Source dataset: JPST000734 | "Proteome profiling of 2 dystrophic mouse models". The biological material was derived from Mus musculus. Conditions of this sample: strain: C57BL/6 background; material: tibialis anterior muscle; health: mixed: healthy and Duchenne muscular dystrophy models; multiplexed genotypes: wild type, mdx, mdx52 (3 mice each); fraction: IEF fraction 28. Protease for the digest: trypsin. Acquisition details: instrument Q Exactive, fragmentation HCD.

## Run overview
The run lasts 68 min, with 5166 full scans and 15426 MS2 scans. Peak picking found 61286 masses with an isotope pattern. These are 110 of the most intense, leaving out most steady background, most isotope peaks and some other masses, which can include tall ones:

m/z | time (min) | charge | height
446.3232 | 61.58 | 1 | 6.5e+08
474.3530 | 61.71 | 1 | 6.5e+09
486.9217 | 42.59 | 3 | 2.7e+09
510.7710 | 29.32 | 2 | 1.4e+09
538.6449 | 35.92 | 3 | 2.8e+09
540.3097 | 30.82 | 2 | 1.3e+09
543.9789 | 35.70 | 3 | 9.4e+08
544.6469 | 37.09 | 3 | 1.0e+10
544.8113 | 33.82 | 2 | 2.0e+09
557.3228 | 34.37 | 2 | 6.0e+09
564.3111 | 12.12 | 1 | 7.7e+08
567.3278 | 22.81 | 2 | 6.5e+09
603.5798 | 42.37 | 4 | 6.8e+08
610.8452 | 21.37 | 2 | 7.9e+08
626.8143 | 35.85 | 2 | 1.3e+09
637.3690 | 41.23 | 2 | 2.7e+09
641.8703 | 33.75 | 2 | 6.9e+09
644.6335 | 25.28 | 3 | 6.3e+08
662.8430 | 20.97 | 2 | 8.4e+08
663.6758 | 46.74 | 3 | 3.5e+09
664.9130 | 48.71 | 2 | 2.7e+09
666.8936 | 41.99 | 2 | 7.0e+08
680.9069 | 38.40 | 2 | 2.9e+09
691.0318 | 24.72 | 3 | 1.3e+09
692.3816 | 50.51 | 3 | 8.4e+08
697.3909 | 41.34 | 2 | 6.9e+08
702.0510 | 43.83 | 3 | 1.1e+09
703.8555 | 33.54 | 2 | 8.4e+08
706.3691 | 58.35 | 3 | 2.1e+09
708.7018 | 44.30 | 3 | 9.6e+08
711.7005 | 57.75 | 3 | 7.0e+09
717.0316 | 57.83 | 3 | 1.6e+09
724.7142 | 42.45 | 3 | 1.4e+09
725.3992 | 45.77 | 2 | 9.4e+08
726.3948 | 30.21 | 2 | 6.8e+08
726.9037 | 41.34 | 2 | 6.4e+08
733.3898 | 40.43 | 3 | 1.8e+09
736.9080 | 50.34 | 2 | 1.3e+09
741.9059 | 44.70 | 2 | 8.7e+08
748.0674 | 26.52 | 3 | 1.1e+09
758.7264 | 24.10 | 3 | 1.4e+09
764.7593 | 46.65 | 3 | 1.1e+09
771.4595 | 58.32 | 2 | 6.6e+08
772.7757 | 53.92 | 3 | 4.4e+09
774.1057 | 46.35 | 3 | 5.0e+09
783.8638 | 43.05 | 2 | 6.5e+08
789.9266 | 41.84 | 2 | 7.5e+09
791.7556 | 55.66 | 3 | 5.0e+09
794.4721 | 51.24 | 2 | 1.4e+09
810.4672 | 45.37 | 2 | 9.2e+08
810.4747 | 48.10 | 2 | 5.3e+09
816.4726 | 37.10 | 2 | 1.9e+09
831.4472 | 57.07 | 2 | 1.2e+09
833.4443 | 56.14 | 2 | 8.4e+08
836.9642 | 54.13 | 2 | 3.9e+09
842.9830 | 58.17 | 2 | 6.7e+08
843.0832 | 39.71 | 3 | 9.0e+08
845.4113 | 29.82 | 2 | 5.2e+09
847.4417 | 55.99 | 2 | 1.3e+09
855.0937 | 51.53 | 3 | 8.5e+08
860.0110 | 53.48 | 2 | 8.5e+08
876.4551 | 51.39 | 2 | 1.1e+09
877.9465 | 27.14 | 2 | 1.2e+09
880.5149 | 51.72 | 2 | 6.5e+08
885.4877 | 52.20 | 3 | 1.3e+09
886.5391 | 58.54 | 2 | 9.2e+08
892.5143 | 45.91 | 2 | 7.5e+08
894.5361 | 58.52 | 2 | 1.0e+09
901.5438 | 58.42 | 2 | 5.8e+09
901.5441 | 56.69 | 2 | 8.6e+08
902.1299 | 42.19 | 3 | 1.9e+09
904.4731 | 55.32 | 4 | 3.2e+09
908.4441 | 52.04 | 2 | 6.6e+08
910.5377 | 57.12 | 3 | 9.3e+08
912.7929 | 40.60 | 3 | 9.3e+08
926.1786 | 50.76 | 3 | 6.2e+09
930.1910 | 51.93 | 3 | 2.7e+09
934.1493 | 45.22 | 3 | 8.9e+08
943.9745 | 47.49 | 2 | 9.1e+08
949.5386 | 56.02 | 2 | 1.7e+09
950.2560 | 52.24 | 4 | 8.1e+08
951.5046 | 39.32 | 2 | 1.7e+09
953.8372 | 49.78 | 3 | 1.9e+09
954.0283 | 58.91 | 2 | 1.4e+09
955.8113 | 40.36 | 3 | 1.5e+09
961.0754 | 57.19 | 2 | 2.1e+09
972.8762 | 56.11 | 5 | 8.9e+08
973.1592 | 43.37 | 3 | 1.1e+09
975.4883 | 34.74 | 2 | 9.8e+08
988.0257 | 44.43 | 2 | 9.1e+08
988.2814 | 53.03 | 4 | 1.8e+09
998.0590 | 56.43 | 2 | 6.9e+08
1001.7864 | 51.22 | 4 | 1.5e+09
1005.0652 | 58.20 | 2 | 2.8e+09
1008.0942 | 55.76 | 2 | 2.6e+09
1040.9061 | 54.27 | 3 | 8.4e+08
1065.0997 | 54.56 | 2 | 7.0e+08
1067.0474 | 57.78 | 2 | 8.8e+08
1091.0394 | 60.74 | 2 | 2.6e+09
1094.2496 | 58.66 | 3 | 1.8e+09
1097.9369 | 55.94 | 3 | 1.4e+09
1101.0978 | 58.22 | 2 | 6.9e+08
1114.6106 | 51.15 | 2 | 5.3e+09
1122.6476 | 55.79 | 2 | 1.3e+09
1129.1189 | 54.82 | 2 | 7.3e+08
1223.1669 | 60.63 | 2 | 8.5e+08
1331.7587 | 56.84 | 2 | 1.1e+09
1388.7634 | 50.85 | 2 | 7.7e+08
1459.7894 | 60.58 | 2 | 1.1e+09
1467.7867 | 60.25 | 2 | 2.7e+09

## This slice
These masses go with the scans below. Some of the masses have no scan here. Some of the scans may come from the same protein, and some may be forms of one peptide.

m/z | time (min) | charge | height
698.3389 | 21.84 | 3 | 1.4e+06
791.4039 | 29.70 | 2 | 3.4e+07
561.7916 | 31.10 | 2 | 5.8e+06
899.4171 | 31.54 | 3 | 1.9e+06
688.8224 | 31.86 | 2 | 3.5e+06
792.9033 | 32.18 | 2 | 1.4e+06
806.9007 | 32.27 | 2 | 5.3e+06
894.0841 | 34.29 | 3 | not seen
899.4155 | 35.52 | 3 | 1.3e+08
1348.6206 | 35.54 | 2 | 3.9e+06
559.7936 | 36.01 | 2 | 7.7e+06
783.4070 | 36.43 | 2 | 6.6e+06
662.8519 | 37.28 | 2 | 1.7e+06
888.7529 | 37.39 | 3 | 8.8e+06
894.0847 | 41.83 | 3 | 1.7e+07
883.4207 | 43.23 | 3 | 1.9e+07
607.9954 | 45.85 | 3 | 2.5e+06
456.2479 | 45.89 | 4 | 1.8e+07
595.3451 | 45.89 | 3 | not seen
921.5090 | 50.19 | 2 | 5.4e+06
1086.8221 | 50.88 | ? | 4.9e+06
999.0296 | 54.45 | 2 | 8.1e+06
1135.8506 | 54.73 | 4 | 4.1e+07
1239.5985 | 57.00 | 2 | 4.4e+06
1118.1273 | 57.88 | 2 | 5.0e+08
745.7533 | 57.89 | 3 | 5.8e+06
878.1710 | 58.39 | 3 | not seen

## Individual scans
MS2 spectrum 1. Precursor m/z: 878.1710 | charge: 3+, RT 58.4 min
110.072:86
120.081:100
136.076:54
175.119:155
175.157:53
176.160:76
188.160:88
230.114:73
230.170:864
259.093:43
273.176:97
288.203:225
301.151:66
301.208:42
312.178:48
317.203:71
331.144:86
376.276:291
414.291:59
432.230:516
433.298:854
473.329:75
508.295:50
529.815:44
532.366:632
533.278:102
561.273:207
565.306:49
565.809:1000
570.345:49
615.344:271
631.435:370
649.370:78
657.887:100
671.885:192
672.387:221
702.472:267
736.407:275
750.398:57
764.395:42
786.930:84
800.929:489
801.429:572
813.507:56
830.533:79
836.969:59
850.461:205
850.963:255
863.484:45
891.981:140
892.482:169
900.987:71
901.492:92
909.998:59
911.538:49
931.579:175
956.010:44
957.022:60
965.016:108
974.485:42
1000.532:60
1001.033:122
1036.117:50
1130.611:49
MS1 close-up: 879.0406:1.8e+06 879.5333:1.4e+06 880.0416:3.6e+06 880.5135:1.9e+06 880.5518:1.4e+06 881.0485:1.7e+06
Sequence: [+229.1629]-SDEPK[+229.1629]DVIEEVTQAVVGK[+229.1629] via the M+2 peak [firm, 99%]
Identified fragments: int. TQ (230.114), intact tag (230.170), int. EE (259.093), int. TQA (301.151), b1 (317.203), y1 (376.276), b2 (432.230), y2 (433.298), b5^2 (508.295), y3 (532.366), a3 (533.278), b3 (561.273), b6^2 (565.809), int. PK[+229.1629]D (570.345), b7^2 (615.344), y4 (631.435), b8^2 (671.885), b8^2 iso1 (672.387), y5 (702.472), b9^2 (736.407), b10^2 (800.929), b10^2 iso1 (801.429), y6-NH3 (813.507), y6 (830.533), b11^2 (850.461), b11^2 iso1 (850.963), b12-H2O^2 (891.981), b12-H2O^2 iso1 (892.482), b12^2 (900.987), b12^2 iso1 (901.492), int. PK[+229.1629]DVIE (911.538), y7 (931.579), b13-H2O^2 (956.010), b13^2 (965.016), b14^2 (1000.532), b14^2 iso1 (1001.033), b6 (1130.611)

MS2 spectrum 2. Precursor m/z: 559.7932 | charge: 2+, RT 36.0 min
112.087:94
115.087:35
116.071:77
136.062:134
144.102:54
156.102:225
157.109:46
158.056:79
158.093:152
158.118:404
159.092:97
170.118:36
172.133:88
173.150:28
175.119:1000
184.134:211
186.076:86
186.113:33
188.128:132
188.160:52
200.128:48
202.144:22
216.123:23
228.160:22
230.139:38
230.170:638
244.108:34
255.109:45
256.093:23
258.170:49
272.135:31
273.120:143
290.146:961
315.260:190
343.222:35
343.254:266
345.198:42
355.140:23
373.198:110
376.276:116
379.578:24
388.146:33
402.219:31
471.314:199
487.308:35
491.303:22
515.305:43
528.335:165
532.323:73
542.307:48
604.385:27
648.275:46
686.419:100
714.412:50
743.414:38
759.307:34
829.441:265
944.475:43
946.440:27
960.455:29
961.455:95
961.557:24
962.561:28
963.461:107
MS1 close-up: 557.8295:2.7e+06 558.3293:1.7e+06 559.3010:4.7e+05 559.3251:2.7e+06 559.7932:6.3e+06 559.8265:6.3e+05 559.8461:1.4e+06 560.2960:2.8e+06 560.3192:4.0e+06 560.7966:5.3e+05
Sequence: [+229.1629]-LQGWDDR [firm, 99%]
Identified fragments: imm R-NH3 (112.087), y1-H2O (157.109), y1-NH3 (158.093), imm W (159.092), y1 (175.119), intact tag (230.170), int. GW (244.108), y2-H2O (272.135), y2-NH3 (273.120), y2 (290.146), a1 (315.260), b1 (343.254), y3-NH3 (388.146), b2 (471.314), b3 (528.335), y5 (648.275), a4 (686.419), b4 (714.412), y6-NH3 (759.307), b5 (829.441), b6 (944.475)

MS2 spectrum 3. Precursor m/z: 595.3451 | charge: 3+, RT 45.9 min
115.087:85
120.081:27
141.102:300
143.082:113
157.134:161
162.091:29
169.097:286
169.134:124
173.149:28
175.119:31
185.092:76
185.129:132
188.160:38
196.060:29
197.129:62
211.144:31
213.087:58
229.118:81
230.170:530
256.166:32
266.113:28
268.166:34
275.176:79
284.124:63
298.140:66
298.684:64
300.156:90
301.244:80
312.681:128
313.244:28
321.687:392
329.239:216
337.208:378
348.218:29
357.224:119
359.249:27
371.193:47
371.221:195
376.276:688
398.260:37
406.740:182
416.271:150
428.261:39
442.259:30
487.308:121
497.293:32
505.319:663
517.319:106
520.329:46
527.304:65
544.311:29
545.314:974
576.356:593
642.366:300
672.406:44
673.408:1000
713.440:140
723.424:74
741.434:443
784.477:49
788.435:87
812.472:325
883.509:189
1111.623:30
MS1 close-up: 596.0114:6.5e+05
Sequence: [+229.1629]-VSEPVAALDPAEK[+229.1629] [firm, 99%]
Identified fragments: int. AA-CO (115.087), int. PA-CO (141.102), int. AA (143.082), int. AL-CO (157.134), int. PA (169.097), int. PV-CO (169.134), int. DP-CO (185.092), int. AL (185.129), int. PV (197.129), int. DP (213.087), int. LD (229.118), intact tag (230.170), int. AAL (256.166), int. PVA (268.166), int. DPA (284.124), int. PAE (298.140), int. ALD (300.156), a1 (301.244), b1 (329.239), y4^2 (337.208), y1-NH3 (359.249), int. AALD (371.193), y1 (376.276), b2-H2O (398.260), b2 (416.271), y6-H2O^2 (442.259), y2-H2O (487.308), y2 (505.319), a3 (517.319), b3-H2O (527.304), b3 (545.314), y3 (576.356), b4 (642.366), y4 (673.408), a5 (713.440), b5-H2O (723.424), b5 (741.434), a6 (784.477), y5 (788.435), b6 (812.472), b7 (883.509), b9 (1111.623)

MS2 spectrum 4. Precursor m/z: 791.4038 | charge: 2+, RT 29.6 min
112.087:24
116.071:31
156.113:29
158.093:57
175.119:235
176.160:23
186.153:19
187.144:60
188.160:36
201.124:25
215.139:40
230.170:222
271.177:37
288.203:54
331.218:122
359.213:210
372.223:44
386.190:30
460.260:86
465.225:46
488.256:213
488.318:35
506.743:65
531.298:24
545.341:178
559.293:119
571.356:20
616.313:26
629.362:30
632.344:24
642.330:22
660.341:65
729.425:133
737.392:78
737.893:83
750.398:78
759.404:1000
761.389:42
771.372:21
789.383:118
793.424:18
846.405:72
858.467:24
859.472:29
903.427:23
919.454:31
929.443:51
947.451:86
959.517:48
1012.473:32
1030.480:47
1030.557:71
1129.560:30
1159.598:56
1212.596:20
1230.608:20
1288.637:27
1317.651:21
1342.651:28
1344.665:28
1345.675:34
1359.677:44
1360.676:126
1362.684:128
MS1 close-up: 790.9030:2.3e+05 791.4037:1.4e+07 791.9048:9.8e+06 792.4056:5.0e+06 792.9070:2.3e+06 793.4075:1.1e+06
Sequence: [+229.1629]-EEATEGTM[+15.9949]VTLR [firm, 99%]
Identified fragments: imm R-NH3 (112.087), y1-NH3 (158.093), y1 (175.119), intact tag (230.170), y2-NH3 (271.177), y2 (288.203), a1 (331.218), b1 (359.213), y3-NH3 (372.223), a2 (460.260), b2 (488.256), y4 (488.318), a3 (531.298), b3 (559.293), y5-CH4SO (571.356), a4 (632.344), b4-H2O (642.330), b4 (660.341), y7-CH4SO (729.425), precursor-CH4SO^2 (759.404), a5 (761.389), b5-H2O (771.372), b5 (789.383), y7 (793.424), b6 (846.405), y8-CH4SO (858.467), a7 (919.454), b7-H2O (929.443), b7 (947.451), y9-CH4SO (959.517), y10-CH4SO (1030.557), b9-CH4SO (1129.560), y11-CH4SO (1159.598), b10-CH4SO (1230.608)

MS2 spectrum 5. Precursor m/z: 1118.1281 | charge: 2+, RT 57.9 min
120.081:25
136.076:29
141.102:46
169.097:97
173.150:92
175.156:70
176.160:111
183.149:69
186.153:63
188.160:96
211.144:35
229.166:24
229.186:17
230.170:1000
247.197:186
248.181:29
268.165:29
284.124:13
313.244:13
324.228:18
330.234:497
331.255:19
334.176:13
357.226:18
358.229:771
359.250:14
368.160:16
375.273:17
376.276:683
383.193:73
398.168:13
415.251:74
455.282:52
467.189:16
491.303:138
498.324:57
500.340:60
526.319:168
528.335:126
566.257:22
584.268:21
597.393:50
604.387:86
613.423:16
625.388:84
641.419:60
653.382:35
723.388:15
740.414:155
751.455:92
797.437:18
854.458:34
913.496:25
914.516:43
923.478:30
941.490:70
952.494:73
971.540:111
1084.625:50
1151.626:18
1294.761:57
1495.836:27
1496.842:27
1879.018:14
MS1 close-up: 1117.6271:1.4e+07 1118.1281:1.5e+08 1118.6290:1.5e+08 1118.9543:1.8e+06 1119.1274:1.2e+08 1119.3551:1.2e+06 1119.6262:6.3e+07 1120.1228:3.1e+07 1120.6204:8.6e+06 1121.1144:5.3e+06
Sequence: [+229.1629]-QPAVDGGSPILGYFIDK[+229.1629] [firm, 99%]
Identified fragments: imm F (120.081), imm Y (136.076), int. PA-CO (141.102), int. PA (169.097), int. PI-CO (183.149), int. PI (211.144), intact tag (230.170), int. PAV (268.165), int. PIL (324.228), a1 (330.234), int. LGY (334.176), b1 (358.229), y1-NH3 (359.250), int. GYF (368.160), y1 (376.276), int. PAVD (383.193), b2 (455.282), y2 (491.303), a3 (498.324), b3 (526.319), a4 (597.393), y3 (604.387), b4 (625.388), b5-NH3 (723.388), b5 (740.414), y4 (751.455), b6 (797.437), b7 (854.458), a8 (913.496), y5 (914.516), b8-H2O (923.478), b8 (941.490), y6 (971.540), y7 (1084.625), b10 (1151.626), y9 (1294.761), y12 (1495.836), y12 iso1 (1496.842)
Another precursor seems to contribute: [+229.1629]-QGLLPLTFADPSDYNK[+229.1629] [z=2] - b2 (415.251), b3 (528.335), b4 (641.419), y3 (653.382), y6 (952.494)

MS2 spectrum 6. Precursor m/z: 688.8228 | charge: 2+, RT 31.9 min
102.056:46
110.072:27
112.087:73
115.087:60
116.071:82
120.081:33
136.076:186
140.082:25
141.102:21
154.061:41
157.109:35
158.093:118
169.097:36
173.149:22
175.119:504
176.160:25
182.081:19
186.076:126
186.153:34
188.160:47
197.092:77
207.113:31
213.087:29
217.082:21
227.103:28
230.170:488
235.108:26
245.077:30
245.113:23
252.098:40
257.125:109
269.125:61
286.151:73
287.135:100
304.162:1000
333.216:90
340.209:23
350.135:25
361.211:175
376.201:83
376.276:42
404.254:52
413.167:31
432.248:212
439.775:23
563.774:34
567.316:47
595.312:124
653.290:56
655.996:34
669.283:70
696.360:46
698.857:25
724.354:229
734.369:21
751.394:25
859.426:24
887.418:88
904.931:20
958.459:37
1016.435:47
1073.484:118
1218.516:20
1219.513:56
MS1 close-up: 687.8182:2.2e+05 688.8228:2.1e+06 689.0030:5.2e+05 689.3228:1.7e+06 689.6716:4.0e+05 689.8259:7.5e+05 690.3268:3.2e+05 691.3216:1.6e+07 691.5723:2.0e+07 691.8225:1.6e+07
Sequence: [+229.1629]-MAYEYADER [firm, 99%]
Identified fragments: imm E (102.056), imm R-NH3 (112.087), imm Y (136.076), y1-H2O (157.109), y1-NH3 (158.093), y1 (175.119), int. AY-CO (207.113), int. DE-CO (217.082), intact tag (230.170), int. AY (235.108), int. DE (245.077), y2-H2O (286.151), y2-NH3 (287.135), y2 (304.162), a1 (333.216), int. YAD (350.135), b1 (361.211), a2 (404.254), b2 (432.248), a3 (567.316), b3 (595.312), y5 (653.290), a4 (696.360), b4 (724.354), a5 (859.426), b5 (887.418), b6 (958.459), y8 (1016.435), b7 (1073.484)

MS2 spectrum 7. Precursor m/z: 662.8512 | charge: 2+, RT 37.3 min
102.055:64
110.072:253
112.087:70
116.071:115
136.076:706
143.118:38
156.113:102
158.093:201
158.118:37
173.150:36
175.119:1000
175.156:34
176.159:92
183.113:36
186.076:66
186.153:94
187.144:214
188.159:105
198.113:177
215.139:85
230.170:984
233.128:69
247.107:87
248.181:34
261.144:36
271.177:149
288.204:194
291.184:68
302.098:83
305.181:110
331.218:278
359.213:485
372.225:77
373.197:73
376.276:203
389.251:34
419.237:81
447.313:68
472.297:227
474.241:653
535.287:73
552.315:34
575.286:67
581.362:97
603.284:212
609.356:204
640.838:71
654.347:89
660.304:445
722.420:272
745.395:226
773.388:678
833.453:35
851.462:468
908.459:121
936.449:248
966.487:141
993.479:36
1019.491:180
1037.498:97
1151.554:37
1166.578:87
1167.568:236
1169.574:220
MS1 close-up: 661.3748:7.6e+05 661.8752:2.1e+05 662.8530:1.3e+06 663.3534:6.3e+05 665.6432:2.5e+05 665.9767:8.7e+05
Sequence: [+229.1629]-EDEGLYTIR [firm, 99%]
Identified fragments: imm E (102.055), imm R-NH3 (112.087), imm Y (136.076), y1-NH3 (158.093), y1 (175.119), int. TI-CO (187.144), int. TI (215.139), intact tag (230.170), y2-NH3 (271.177), y2 (288.204), int. DEG (302.098), a1 (331.218), b1 (359.213), y3-NH3 (372.225), y3 (389.251), b2 (474.241), y4-NH3 (535.287), y4 (552.315), a3 (575.286), b3 (603.284), b4 (660.304), y6 (722.420), a5 (745.395), b5 (773.388), y7-H2O (833.453), y7 (851.462), a6 (908.459), b6 (936.449), y8 (966.487), b7-H2O (1019.491), b7 (1037.498)

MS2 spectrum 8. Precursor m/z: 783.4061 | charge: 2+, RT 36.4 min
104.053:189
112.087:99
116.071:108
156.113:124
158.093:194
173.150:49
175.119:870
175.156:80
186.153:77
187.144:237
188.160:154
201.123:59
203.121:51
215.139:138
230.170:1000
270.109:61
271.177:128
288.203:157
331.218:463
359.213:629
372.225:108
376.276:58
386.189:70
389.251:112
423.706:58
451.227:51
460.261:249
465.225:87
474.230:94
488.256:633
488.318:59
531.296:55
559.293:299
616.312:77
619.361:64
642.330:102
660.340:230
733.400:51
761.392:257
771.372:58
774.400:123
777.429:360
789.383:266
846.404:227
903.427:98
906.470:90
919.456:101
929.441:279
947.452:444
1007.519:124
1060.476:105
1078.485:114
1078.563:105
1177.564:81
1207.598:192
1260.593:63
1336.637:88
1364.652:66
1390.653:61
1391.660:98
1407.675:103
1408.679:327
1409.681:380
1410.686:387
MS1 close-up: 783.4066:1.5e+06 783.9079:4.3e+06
Against scan 4, this peptide measures about 16.00 Da lighter. Shared peaks include that scan's b3, b4, b5, b6, b7, y1, y2 and y4. Moved by the same mass: scan 4's y7 to 777.429.
Sequence: [+229.1629]-EEATEGTMVTLR [firm, 99%]
Identified fragments: imm M (104.053), imm R-NH3 (112.087), y1-NH3 (158.093), y1 (175.119), int. TL-CO (187.144), int. VT (201.123), int. TL (215.139), intact tag (230.170), y2-NH3 (271.177), y2 (288.203), a1 (331.218), b1 (359.213), y3-NH3 (372.225), y3 (389.251), a2 (460.261), b2 (488.256), y4 (488.318), a3 (531.296), b3 (559.293), y5 (619.361), b4-H2O (642.330), b4 (660.340), a5 (761.392), b5-H2O (771.372), precursor-H2O^2 (774.400), y7 (777.429), b5 (789.383), b6 (846.404), y8 (906.470), a7 (919.456), b7-H2O (929.441), b7 (947.452), y9 (1007.519), b8-H2O (1060.476), b8 (1078.485), y10 (1078.563), b9 (1177.564), y11 (1207.598), b10-H2O (1260.593)

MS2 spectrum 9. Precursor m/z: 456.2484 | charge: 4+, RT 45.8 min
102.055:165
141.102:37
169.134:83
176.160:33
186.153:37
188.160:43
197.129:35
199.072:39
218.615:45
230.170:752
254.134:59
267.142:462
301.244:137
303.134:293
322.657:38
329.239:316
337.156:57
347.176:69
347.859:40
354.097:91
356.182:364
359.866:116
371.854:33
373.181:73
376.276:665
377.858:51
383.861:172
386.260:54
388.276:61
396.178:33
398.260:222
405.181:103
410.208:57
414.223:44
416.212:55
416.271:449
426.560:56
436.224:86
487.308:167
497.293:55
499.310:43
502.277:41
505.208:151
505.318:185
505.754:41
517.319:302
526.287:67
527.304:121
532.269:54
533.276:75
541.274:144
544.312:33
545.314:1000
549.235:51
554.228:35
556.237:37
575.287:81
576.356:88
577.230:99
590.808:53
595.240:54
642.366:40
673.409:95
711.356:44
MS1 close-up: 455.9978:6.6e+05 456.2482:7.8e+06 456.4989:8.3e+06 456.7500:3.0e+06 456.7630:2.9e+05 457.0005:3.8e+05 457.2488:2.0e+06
Against scan 3, the neutral mass is about 37.95 Da heavier. The peaks in common include that scan's b1, b2, b3, b4, y1, y2, y3 and y4.
Sequence: [+229.1629]-VSEPVAALDPAEK[+229.1629] and a calcium ion in place of two protons (+37.947 Da), position not fixed by the fragments [good, 90%]
Identified fragments: imm E (102.055), int. PV-CO (169.134), int. PV (197.129), intact tag (230.170), a1 (301.244), b1 (329.239), y1 (376.276), a2 (388.276), b2-H2O (398.260), y5-NH3^2 (405.181), b2 (416.271), y2-H2O (487.308), y2 (505.318), y7^2 (505.754), a3 (517.319), b3-H2O (527.304), y8-H2O^2 (532.269), y8^2 (541.274), b3 (545.314), y3 (576.356), y9^2 (590.808), b4 (642.366), y4 (673.409)

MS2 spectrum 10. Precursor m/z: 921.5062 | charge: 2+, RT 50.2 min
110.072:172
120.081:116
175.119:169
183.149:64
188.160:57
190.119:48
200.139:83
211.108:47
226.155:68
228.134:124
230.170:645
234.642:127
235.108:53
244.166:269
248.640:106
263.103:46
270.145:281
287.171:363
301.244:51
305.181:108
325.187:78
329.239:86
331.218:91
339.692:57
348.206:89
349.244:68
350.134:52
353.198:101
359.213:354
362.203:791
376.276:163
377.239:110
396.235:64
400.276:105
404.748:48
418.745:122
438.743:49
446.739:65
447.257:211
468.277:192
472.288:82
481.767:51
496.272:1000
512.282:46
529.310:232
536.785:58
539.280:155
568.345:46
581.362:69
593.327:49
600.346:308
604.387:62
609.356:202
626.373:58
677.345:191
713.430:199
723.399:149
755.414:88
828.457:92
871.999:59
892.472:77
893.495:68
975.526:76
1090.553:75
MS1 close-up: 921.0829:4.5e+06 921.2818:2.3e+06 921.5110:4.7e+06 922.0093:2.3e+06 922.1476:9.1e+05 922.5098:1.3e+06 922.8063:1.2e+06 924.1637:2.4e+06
Sequence: [+229.1629]-FANDATFEIK[+100.0160]K[+229.1629] [tentative, 40%]
Identified fragments: imm F (120.081), intact tag (230.170), a1 (349.244), y1 (376.276), b1 (377.239), y2 (604.387), b4 (677.345)

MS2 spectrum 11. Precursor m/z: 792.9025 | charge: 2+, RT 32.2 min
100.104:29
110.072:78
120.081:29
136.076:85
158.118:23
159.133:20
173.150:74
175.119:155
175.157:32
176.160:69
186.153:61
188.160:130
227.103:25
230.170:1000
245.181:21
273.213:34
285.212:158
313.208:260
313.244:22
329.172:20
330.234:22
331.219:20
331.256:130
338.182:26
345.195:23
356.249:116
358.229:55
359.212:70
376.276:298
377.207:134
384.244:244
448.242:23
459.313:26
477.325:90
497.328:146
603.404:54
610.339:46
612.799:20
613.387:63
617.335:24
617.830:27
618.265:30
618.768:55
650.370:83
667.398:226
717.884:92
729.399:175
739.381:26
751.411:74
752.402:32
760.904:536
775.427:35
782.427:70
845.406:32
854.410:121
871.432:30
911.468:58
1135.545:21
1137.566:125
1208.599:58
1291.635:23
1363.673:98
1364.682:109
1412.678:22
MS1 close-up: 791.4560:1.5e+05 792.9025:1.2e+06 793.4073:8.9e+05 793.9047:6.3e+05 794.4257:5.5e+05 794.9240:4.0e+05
Sequence: [+229.1629]-M[+15.9949]APEEDW[+3.9949]TK[+229.1629] [good, 90%]
Identified fragments: intact tag (230.170), y1 (376.276), b1 (377.207), b2-CH4SO (384.244), b2 (448.242), y2-H2O (459.313), y2 (477.325), b4-CH4SO (610.339), y3-NH3 (650.370), y3 (667.398), b5-CH4SO (739.381), precursor-CH4SO^2 (760.904), y4 (782.427), b6-CH4SO (854.410), y5 (911.468), y7 (1137.566), y8 (1208.599)

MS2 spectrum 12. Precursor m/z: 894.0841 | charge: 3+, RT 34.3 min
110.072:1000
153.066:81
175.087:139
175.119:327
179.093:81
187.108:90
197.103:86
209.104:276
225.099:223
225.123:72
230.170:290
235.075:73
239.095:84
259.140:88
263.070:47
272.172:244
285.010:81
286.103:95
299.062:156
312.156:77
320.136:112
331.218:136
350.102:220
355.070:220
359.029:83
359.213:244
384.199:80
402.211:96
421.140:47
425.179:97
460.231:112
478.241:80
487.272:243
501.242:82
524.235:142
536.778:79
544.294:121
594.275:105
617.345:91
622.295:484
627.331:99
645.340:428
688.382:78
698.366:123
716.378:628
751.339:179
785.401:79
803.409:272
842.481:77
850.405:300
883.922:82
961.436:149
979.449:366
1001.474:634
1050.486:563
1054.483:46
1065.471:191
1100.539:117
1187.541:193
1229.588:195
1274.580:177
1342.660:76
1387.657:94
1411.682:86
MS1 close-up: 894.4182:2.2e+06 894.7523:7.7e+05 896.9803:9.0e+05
Sequence: [+229.1629]-EQGTASM[+15.9949]DVELSHAEVEGSW[+15.9949]TR [fair, 75%]
Identified fragments: imm H (110.072), y1 (175.119), int. SH-CO (197.103), int. HA (209.104), int. SH (225.099), intact tag (230.170), int. SM[+15.9949] (235.075), y2-NH3 (259.140), int. M[+15.9949]D (263.070), a1 (331.218), int. SM[+15.9949]D (350.102), b1 (359.213), int. ASM[+15.9949]D (421.140), int. SHAE (425.179), y3-H2O (460.231), y3 (478.241), b2 (487.272), b3 (544.294), y10^2 (594.275), a4 (617.345), y5 (622.295), b4-H2O (627.331), b4 (645.340), a5 (688.382), b5-H2O (698.366), b5 (716.378), y6 (751.339), b6-H2O (785.401), b6 (803.409), y7 (850.405), y8-H2O (961.436), y8 (979.449), b8-CH4SO (1001.474), y9 (1050.486), b8 (1065.471), b9-CH4SO (1100.539), y10 (1187.541), b10-CH4SO (1229.588), y11 (1274.580), y12 (1387.657)

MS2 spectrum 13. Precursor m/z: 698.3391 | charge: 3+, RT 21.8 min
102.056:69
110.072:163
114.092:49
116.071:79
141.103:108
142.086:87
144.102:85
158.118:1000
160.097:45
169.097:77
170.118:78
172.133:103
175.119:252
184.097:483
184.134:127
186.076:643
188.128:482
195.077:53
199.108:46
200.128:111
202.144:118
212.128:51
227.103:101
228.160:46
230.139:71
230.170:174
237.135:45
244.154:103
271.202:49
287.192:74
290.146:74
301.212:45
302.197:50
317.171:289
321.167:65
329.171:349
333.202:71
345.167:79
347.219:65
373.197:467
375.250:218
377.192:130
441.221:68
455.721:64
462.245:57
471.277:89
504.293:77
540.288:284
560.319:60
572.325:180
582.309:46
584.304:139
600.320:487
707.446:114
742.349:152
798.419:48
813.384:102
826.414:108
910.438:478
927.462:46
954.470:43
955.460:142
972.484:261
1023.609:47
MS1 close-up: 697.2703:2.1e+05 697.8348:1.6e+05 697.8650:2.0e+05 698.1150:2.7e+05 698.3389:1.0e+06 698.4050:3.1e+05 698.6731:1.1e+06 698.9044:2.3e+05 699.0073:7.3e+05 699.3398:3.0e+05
Sequence: [+229.1629]-GPSEPEEK[+100.0160]PASDVHER [good, 90%]
Identified fragments: imm E (102.056), imm H (110.072), y1 (175.119), intact tag (230.170), b1 (287.192), y3 (441.221), y8^2 (455.721), b3 (471.277), y4 (540.288), a4 (572.325), b4-H2O (582.309), b4 (600.320), y6 (742.349), a6 (798.419), y7 (813.384), b6 (826.414), y8 (910.438), a7 (927.462), b7 (955.460)

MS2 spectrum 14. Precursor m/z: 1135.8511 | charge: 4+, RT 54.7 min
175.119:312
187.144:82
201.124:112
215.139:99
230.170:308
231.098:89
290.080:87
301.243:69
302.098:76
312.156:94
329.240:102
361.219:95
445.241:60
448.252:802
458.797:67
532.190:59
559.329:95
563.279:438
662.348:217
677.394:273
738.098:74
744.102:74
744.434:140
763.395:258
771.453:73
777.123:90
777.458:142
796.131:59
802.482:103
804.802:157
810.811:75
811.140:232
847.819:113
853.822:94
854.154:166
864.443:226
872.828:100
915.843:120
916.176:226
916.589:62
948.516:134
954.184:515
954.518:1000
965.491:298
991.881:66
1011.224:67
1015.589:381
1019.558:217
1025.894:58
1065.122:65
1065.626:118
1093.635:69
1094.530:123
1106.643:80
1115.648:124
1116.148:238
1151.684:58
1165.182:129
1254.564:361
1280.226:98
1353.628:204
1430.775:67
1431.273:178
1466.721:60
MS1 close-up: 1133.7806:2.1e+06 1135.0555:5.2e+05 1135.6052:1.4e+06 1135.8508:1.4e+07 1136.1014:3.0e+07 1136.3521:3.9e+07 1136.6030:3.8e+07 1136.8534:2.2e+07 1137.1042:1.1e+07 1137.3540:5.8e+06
Sequence: [+229.1629]-VTEK[+229.1629]PSIFSRPLTDVTVTEGEDLTLVC[+57.0215]ETTTVDSSVR [firm, 99%]
Identified fragments: y1 (175.119), int. LT-CO (187.144), int. SI (201.124), int. LT (215.139), intact tag (230.170), int. TE (231.098), int. C[+57.0215]E (290.080), a1 (301.243), int. GED (302.098), b1 (329.240), y3 (361.219), y4 (448.252), b4^2 (458.797), b3 (559.329), y5 (563.279), y6 (662.348), b14^3 (677.394), b16^3 (744.102), b16^3 iso1 (744.434), y7 (763.395), b17^3 (777.123), b17^3 iso1 (777.458), b10^2 (802.482), b18^3 (810.811), b19^3 (853.822), b19^3 iso1 (854.154), y8 (864.443), b20^3 (872.828), b21^3 (915.843), b21^3 iso1 (916.176), b4 (916.589), b22^3 (954.184), b22^3 iso1 (954.518), y9 (965.491), b23^3 (991.881), b14^2 (1015.589), b15^2 (1065.122), b15^2 iso1 (1065.626), y10 (1094.530), b16-H2O^2 (1106.643), b16^2 (1115.648), b16^2 iso1 (1116.148), b17^2 (1165.182), y11 (1254.564), b19^2 (1280.226), y12 (1353.628), b22^2 (1430.775), b22^2 iso1 (1431.273), y13 (1466.721)

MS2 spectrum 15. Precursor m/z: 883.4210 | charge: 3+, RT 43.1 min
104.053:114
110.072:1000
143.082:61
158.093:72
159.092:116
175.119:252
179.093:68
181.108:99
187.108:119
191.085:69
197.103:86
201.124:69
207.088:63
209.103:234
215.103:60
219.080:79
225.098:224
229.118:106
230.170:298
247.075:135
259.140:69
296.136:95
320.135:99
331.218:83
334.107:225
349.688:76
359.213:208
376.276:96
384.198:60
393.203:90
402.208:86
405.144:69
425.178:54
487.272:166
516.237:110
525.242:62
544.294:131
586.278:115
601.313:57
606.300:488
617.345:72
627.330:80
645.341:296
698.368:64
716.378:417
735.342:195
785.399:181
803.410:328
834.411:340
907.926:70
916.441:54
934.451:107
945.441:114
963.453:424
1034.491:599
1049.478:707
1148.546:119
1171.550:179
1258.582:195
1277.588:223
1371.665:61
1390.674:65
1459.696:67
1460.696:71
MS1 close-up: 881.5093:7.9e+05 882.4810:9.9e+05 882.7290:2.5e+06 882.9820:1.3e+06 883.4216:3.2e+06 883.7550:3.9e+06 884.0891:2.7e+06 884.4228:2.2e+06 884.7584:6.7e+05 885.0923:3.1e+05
Sequence: [+229.1629]-EQGTASMDVELSHAEVEGSWTR [firm, 99%]
Identified fragments: imm M (104.053), imm H (110.072), y1-NH3 (158.093), imm W (159.092), y1 (175.119), int. HA-CO (181.108), int. DV-CO (187.108), int. SM-CO (191.085), int. SH-CO (197.103), int. LS (201.124), int. SH-H2O (207.088), int. HA (209.103), int. DV (215.103), int. SM (219.080), int. SH (225.098), int. VE (229.118), intact tag (230.170), int. MD (247.075), y2-NH3 (259.140), int. SHA (296.136), a1 (331.218), int. SMD (334.107), b1 (359.213), int. ASMD (405.144), int. SHAE (425.178), b2 (487.272), b3 (544.294), y10^2 (586.278), y5 (606.300), a4 (617.345), b4-H2O (627.330), b4 (645.341), b5-H2O (698.368), b5 (716.378), y6 (735.342), b6-H2O (785.399), b6 (803.410), y7 (834.411), b15^2 (907.926), b7-H2O (916.441), b7 (934.451), y8-H2O (945.441), y8 (963.453), y9 (1034.491), b8 (1049.478), b9 (1148.546), y10 (1171.550), y11 (1258.582), b10 (1277.588), y12 (1371.665), b11 (1390.674), b12-H2O (1459.696), b12-H2O iso1 (1460.696)

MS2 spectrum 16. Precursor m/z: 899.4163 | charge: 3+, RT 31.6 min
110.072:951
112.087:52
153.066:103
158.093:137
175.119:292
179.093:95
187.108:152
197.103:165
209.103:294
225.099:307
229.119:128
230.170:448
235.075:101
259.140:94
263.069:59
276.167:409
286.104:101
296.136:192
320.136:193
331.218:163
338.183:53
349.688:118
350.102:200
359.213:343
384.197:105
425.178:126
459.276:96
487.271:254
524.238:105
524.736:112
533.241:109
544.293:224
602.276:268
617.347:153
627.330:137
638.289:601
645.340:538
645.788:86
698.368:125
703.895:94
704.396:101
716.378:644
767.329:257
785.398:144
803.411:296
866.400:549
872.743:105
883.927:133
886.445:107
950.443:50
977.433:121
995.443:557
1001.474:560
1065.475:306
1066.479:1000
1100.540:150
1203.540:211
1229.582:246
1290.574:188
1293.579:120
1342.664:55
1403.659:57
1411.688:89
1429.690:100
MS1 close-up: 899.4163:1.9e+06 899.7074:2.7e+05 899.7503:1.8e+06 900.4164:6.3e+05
Compared with scan 15, the neutral mass is about 47.99 Da heavier. The peaks in common include that scan's b1, b2, b3, b4, b5, b6 and y1.
Sequence: [+229.1629]-EQGTASM[+15.9949]DVELSHAEVEGSW[+31.9898]TR [good, 85%]
Identified fragments: imm H (110.072), imm R-NH3 (112.087), y1-NH3 (158.093), y1 (175.119), int. SH-CO (197.103), int. HA (209.103), int. SH (225.099), int. VE (229.119), intact tag (230.170), int. SM[+15.9949] (235.075), y2-NH3 (259.140), int. M[+15.9949]D (263.069), y2 (276.167), int. SHA (296.136), a1 (331.218), int. LSH (338.183), int. SM[+15.9949]D (350.102), b1 (359.213), int. SHAE (425.178), a2 (459.276), b2 (487.271), y9-H2O^2 (524.736), b3 (544.293), y10^2 (602.276), a4 (617.347), b4-H2O (627.330), y5 (638.289), b4 (645.340), y11^2 (645.788), b5-H2O (698.368), b5 (716.378), y6 (767.329), b6-H2O (785.398), b6 (803.411), y7 (866.400), b7-CH4SO (886.445), b7 (950.443), y8-H2O (977.433), y8 (995.443), b8-CH4SO (1001.474), b8 (1065.475), y9 (1066.479), b9-CH4SO (1100.540), y10 (1203.540), b10-CH4SO (1229.582), y11 (1290.574), b10 (1293.579), b11-CH4SO (1342.664), y12 (1403.659)

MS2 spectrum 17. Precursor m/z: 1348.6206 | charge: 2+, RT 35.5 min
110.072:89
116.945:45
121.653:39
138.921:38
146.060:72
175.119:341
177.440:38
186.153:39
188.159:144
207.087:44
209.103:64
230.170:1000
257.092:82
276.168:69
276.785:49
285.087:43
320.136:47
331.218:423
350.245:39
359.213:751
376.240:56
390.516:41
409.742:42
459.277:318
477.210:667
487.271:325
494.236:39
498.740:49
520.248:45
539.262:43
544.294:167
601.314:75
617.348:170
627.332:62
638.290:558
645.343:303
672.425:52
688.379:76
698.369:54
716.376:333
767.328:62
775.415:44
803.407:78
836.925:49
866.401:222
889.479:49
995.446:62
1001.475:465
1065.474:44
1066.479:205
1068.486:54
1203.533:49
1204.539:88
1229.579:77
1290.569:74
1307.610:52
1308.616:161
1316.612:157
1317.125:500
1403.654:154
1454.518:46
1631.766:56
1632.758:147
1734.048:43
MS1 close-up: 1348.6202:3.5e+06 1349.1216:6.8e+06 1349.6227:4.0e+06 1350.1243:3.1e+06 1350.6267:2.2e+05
Same neutral mass as scan 16, in a different charge state, but 4 min later. Shared peaks include that scan's y5, y6, y7, y8, y9, y10, y11 and y12.
Sequence: [+229.1629]-EQGTASM[+15.9949]DVELSHAEVEGSW[+31.9898]TR [good, 90%]
Identified fragments: imm H (110.072), y1 (175.119), int. HA (209.103), intact tag (230.170), y2 (276.168), a1 (331.218), b1 (359.213), a2 (459.277), y3-NH3 (477.210), b2 (487.271), y3 (494.236), b3 (544.294), a4 (617.348), b4-H2O (627.332), y5 (638.290), b4 (645.343), a5 (688.379), b5-H2O (698.369), b5 (716.376), y6 (767.328), a6 (775.415), b6 (803.407), y7 (866.401), y8 (995.446), b8-CH4SO (1001.475), b8 (1065.474), y9 (1066.479), y10 (1203.533), b10-CH4SO (1229.579), y11 (1290.569), precursor-CH4SO^2 (1316.612), y12 (1403.654), y14 (1631.766)

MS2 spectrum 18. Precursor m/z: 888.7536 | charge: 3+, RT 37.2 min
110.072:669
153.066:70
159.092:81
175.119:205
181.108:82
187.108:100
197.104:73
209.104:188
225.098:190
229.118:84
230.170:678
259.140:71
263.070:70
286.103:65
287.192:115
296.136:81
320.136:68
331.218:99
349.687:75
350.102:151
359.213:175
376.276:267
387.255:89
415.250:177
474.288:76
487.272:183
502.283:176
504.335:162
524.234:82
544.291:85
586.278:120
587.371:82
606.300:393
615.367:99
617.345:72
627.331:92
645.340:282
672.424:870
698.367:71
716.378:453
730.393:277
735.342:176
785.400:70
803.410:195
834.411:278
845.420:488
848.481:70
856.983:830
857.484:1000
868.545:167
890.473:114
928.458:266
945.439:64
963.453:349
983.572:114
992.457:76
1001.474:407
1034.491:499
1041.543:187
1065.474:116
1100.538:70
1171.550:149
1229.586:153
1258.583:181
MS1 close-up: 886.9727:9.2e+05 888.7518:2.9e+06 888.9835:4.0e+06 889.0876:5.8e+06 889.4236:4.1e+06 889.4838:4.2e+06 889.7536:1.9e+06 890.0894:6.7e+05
Relative to scan 15, this peptide measures about 16.00 Da heavier. Shared peaks include scan 15's y5, y6, y7, y8, y9, y10, y10^2 and y11. Moved by the same mass: that scan's b8 to 1065.474.
Sequence: [+229.1629]-EQGTASM[+15.9949]DVELSHAEVEGSWTR [firm, 99%]
Identified fragments: imm H (110.072), imm W (159.092), y1 (175.119), intact tag (230.170), y2-NH3 (259.140), int. SHA (296.136), a1 (331.218), int. SM[+15.9949]D (350.102), b1 (359.213), b2 (487.272), b3 (544.291), y10^2 (586.278), y5 (606.300), a4 (617.345), b4-H2O (627.331), b4 (645.340), b5-H2O (698.367), b5 (716.378), y6 (735.342), b6-H2O (785.400), b6 (803.410), y7 (834.411), y8-H2O (945.439), y8 (963.453), b8-CH4SO (1001.474), y9 (1034.491), b8 (1065.474), b9-CH4SO (1100.538), y10 (1171.550), b10-CH4SO (1229.586), y11 (1258.583)

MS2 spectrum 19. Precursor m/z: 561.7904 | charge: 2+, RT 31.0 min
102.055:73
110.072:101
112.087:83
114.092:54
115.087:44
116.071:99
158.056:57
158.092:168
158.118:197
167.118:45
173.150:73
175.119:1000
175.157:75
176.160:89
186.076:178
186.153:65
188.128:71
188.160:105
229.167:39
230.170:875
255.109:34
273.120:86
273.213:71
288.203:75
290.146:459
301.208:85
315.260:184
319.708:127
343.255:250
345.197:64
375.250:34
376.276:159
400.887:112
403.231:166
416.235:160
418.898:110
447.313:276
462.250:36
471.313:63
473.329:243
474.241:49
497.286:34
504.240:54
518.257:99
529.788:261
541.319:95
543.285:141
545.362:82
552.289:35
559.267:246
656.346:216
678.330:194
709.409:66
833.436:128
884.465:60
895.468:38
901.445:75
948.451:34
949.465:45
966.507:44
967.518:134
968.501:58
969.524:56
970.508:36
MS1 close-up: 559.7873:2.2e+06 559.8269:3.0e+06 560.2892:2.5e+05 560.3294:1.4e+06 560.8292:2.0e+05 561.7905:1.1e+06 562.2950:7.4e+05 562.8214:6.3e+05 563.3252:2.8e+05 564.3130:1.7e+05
Against scan 2, the neutral mass is about 3.99 Da heavier. The peaks in common include that scan's b1, b2, y1 and y2. Shifted by that mass: that scan's b5 to 833.436.
Sequence: [+229.1629]-LQGW[+3.9949]DDR [tentative, 50%]; else [+229.1629]-LM[+15.9949]DDLDR [speculative, 35%]
More than one sequence is compatible with the scan.
Identified fragments for the first candidate: imm R-NH3 (112.087), y1-NH3 (158.092), y1 (175.119), intact tag (230.170), y2-NH3 (273.120), y2 (290.146), a1 (315.260), b1 (343.255), b2 (471.313), b5 (833.436)

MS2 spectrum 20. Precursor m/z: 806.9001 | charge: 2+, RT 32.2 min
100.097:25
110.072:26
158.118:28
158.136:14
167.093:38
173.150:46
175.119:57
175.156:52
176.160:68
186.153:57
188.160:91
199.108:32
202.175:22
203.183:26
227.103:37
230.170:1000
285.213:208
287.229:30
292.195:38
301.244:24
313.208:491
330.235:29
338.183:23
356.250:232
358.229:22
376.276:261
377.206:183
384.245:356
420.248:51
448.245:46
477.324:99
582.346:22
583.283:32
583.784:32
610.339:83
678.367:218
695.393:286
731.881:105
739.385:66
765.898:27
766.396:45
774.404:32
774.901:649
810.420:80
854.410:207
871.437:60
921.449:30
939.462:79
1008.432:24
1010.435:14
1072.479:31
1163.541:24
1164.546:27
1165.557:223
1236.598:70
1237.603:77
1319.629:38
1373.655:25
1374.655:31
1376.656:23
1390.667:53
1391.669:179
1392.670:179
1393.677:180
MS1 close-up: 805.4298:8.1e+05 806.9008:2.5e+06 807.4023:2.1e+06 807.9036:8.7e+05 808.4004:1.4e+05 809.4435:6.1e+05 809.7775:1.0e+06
Compared with scan 11, this peptide measures about 28.00 Da heavier. Shared peaks include that scan's b1, b2, y1 and y2. Shifted by that mass: that scan's y3 to 695.393, y4 to 810.420, y5 to 939.462, y7 to 1165.557, y8 to 1236.598.
Sequence: [+229.1629]-M[+15.9949]APEEDW[+31.9898]TK[+229.1629] [good, 90%]
Identified fragments: intact tag (230.170), y1 (376.276), b1 (377.206), b2-CH4SO (384.245), a2 (420.248), b2 (448.245), y2 (477.324), y7^2 (583.283), y7^2 iso1 (583.784), b4-CH4SO (610.339), y3-NH3 (678.367), y3 (695.393), b5-CH4SO (739.385), precursor-CH4SO^2 (774.901), y4 (810.420), b6-CH4SO (854.410), y5-H2O (921.449), y5 (939.462), b7-CH4SO (1072.479), y7 (1165.557), y8 (1236.598), y8 iso1 (1237.603)

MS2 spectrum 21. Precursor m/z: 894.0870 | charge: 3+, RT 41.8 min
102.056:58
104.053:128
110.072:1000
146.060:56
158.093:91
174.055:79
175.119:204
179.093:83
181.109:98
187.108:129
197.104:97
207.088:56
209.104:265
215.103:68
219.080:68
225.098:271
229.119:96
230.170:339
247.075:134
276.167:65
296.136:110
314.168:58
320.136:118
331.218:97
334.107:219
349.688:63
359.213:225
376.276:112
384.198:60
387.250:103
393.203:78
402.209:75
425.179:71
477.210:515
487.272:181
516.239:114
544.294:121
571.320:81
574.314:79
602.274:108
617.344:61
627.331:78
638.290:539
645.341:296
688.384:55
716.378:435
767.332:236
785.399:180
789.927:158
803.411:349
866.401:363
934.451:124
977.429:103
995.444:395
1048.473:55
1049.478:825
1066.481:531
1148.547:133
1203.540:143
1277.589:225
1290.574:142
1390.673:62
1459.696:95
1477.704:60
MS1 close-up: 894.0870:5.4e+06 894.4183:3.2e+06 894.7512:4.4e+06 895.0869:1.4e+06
Compared with scan 17, this peptide measures about 15.99 Da lighter. Recurring here: that scan's y2, y5, y6, y7, y8, y9, y10 and y11. Moved by the same mass: scan 17's b8 to 1049.478.
Sequence: [+229.1629]-EQGTASMDVELSHAEVEGSW[+31.9898]TR [good, 90%]
Identified fragments: imm E (102.056), imm M (104.053), imm H (110.072), y1-NH3 (158.093), y1 (175.119), int. HA-CO (181.109), int. DV-CO (187.108), int. SH-CO (197.104), int. SH-H2O (207.088), int. HA (209.104), int. DV (215.103), int. SM (219.080), int. SH (225.098), int. VE (229.119), intact tag (230.170), int. MD (247.075), y2 (276.167), int. SHA (296.136), a1 (331.218), int. SMD (334.107), b1 (359.213), int. SHAE (425.179), y3-NH3 (477.210), b2 (487.272), b3 (544.294), y10^2 (602.274), a4 (617.344), b4-H2O (627.331), y5 (638.290), b4 (645.341), a5 (688.384), b5 (716.378), y6 (767.332), b6-H2O (785.399), b6 (803.411), y7 (866.401), b7 (934.451), y8-H2O (977.429), y8 (995.444), y9-H2O (1048.473), b8 (1049.478), y9 (1066.481), b9 (1148.547), y10 (1203.540), b10 (1277.589), y11 (1290.574), b11 (1390.673), b12-H2O (1459.696), b12 (1477.704)

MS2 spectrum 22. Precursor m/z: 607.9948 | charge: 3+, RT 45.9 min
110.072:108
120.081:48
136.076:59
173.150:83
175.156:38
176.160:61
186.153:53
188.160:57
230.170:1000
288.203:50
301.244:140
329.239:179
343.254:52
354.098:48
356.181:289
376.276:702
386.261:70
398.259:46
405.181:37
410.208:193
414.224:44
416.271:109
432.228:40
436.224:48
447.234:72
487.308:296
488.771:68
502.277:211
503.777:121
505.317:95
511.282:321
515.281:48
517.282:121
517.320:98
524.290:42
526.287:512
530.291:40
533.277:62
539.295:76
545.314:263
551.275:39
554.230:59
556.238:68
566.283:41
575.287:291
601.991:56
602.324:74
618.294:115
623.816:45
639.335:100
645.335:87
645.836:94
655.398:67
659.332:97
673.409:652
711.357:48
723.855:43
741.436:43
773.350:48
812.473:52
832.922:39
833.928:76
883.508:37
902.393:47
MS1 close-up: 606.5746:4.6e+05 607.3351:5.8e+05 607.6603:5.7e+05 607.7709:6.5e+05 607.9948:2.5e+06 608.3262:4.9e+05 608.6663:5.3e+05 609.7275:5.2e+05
Same neutral mass as scan 9, in a different charge state and at about the same time. Recurring here: that scan's b1, b2, b3, y1, y2 and y4.
Sequence: [+229.1629]-VSEPVAALDPAEK[+229.1629] and a calcium ion in place of two protons (+37.947 Da), position not fixed by the fragments [good, 90%]
Identified fragments: intact tag (230.170), a1 (301.244), b1 (329.239), y1 (376.276), b2-H2O (398.259), y5-NH3^2 (405.181), b2 (416.271), y2-H2O (487.308), y2 (505.317), a3 (517.320), b3 (545.314), precursor-H2O^3 (601.991), precursor-NH3^3 (602.324), y10^2 (639.335), y4-H2O (655.398), y4 (673.409), b5 (741.436), b6 (812.473), b7 (883.508)

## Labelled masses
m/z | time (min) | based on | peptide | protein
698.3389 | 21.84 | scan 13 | [+229.1629]-GPSEPEEK[+100.0160]PASDVHER | Obscn
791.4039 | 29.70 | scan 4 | [+229.1629]-EEATEGTM[+15.9949]VTLR | Obscn
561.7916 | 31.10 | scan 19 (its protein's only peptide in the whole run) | [+229.1629]-LQGW[+3.9949]DDR (uncertain) | Them6, if the peptide is right (rests on one peptide)
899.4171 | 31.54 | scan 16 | [+229.1629]-EQGTASM[+15.9949]DVELSHAEVEGSW[+31.9898]TR | Obscn
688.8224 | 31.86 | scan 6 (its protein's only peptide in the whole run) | [+229.1629]-MAYEYADER | Mrps14 (rests on one peptide)
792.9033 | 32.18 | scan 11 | [+229.1629]-M[+15.9949]APEEDW[+3.9949]TK[+229.1629] | Pofut2
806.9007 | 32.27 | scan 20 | [+229.1629]-M[+15.9949]APEEDW[+31.9898]TK[+229.1629] | Pofut2
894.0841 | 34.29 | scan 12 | [+229.1629]-EQGTASM[+15.9949]DVELSHAEVEGSW[+15.9949]TR (uncertain) | Obscn, if the peptide is right
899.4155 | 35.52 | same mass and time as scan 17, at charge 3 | [+229.1629]-EQGTASM[+15.9949]DVELSHAEVEGSW[+31.9898]TR | Obscn
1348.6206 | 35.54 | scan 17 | [+229.1629]-EQGTASM[+15.9949]DVELSHAEVEGSW[+31.9898]TR | Obscn
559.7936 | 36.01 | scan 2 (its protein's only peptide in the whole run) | [+229.1629]-LQGWDDR | Them6 (rests on one peptide)
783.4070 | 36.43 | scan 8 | [+229.1629]-EEATEGTMVTLR | Obscn
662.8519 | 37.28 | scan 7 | [+229.1629]-EDEGLYTIR | Myom1
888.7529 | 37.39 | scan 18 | [+229.1629]-EQGTASM[+15.9949]DVELSHAEVEGSWTR | Obscn
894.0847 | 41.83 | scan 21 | [+229.1629]-EQGTASMDVELSHAEVEGSW[+31.9898]TR | Obscn
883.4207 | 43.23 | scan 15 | [+229.1629]-EQGTASMDVELSHAEVEGSWTR | Obscn
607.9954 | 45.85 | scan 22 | [+229.1629]-VSEPVAALDPAEK[+229.1629] and a calcium ion in place of two protons (+37.947 Da), position not fixed by the fragments | Myom1
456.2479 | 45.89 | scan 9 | [+229.1629]-VSEPVAALDPAEK[+229.1629] with a calcium ion in place of two protons (+37.947 Da) (unlocalised) | Myom1
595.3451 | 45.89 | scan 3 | [+229.1629]-VSEPVAALDPAEK[+229.1629] | Myom1
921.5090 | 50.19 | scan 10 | [+229.1629]-FANDATFEIK[+100.0160]K[+229.1629] (only a guess) | Pdha1, if the peptide is right
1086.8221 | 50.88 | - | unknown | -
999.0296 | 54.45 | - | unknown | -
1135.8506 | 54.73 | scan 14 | [+229.1629]-VTEK[+229.1629]PSIFSRPLTDVTVTEGEDLTLVC[+57.0215]ETTTVDSSVR | Obscn
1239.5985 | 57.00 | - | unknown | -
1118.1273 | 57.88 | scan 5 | [+229.1629]-QPAVDGGSPILGYFIDK[+229.1629] | Myom1
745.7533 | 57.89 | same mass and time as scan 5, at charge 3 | [+229.1629]-QPAVDGGSPILGYFIDK[+229.1629] | Myom1
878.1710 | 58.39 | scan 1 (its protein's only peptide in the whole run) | [+229.1629]-SDEPK[+229.1629]DVIEEVTQAVVGK[+229.1629] via the M+2 peak | Golgb1 (rests on one peptide)

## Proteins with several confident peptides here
- Scans 3, 5, 7, 9 and 22: 3 peptides of Myomesin-1 (Myom1, Q62234). These scans cover residues 455-463, 512-528 and 578-590 of its 1667 residues.
- Scans 4, 8, 13, 14, 15, 16, 17, 18 and 21: 4 peptides of Obscurin (Obscn, A2AAJ9). These scans cover residues 2523-2544, 3523-3559, 4404-4415 and 6301-6316 of its 8886 residues. Scan 12 may belong here too.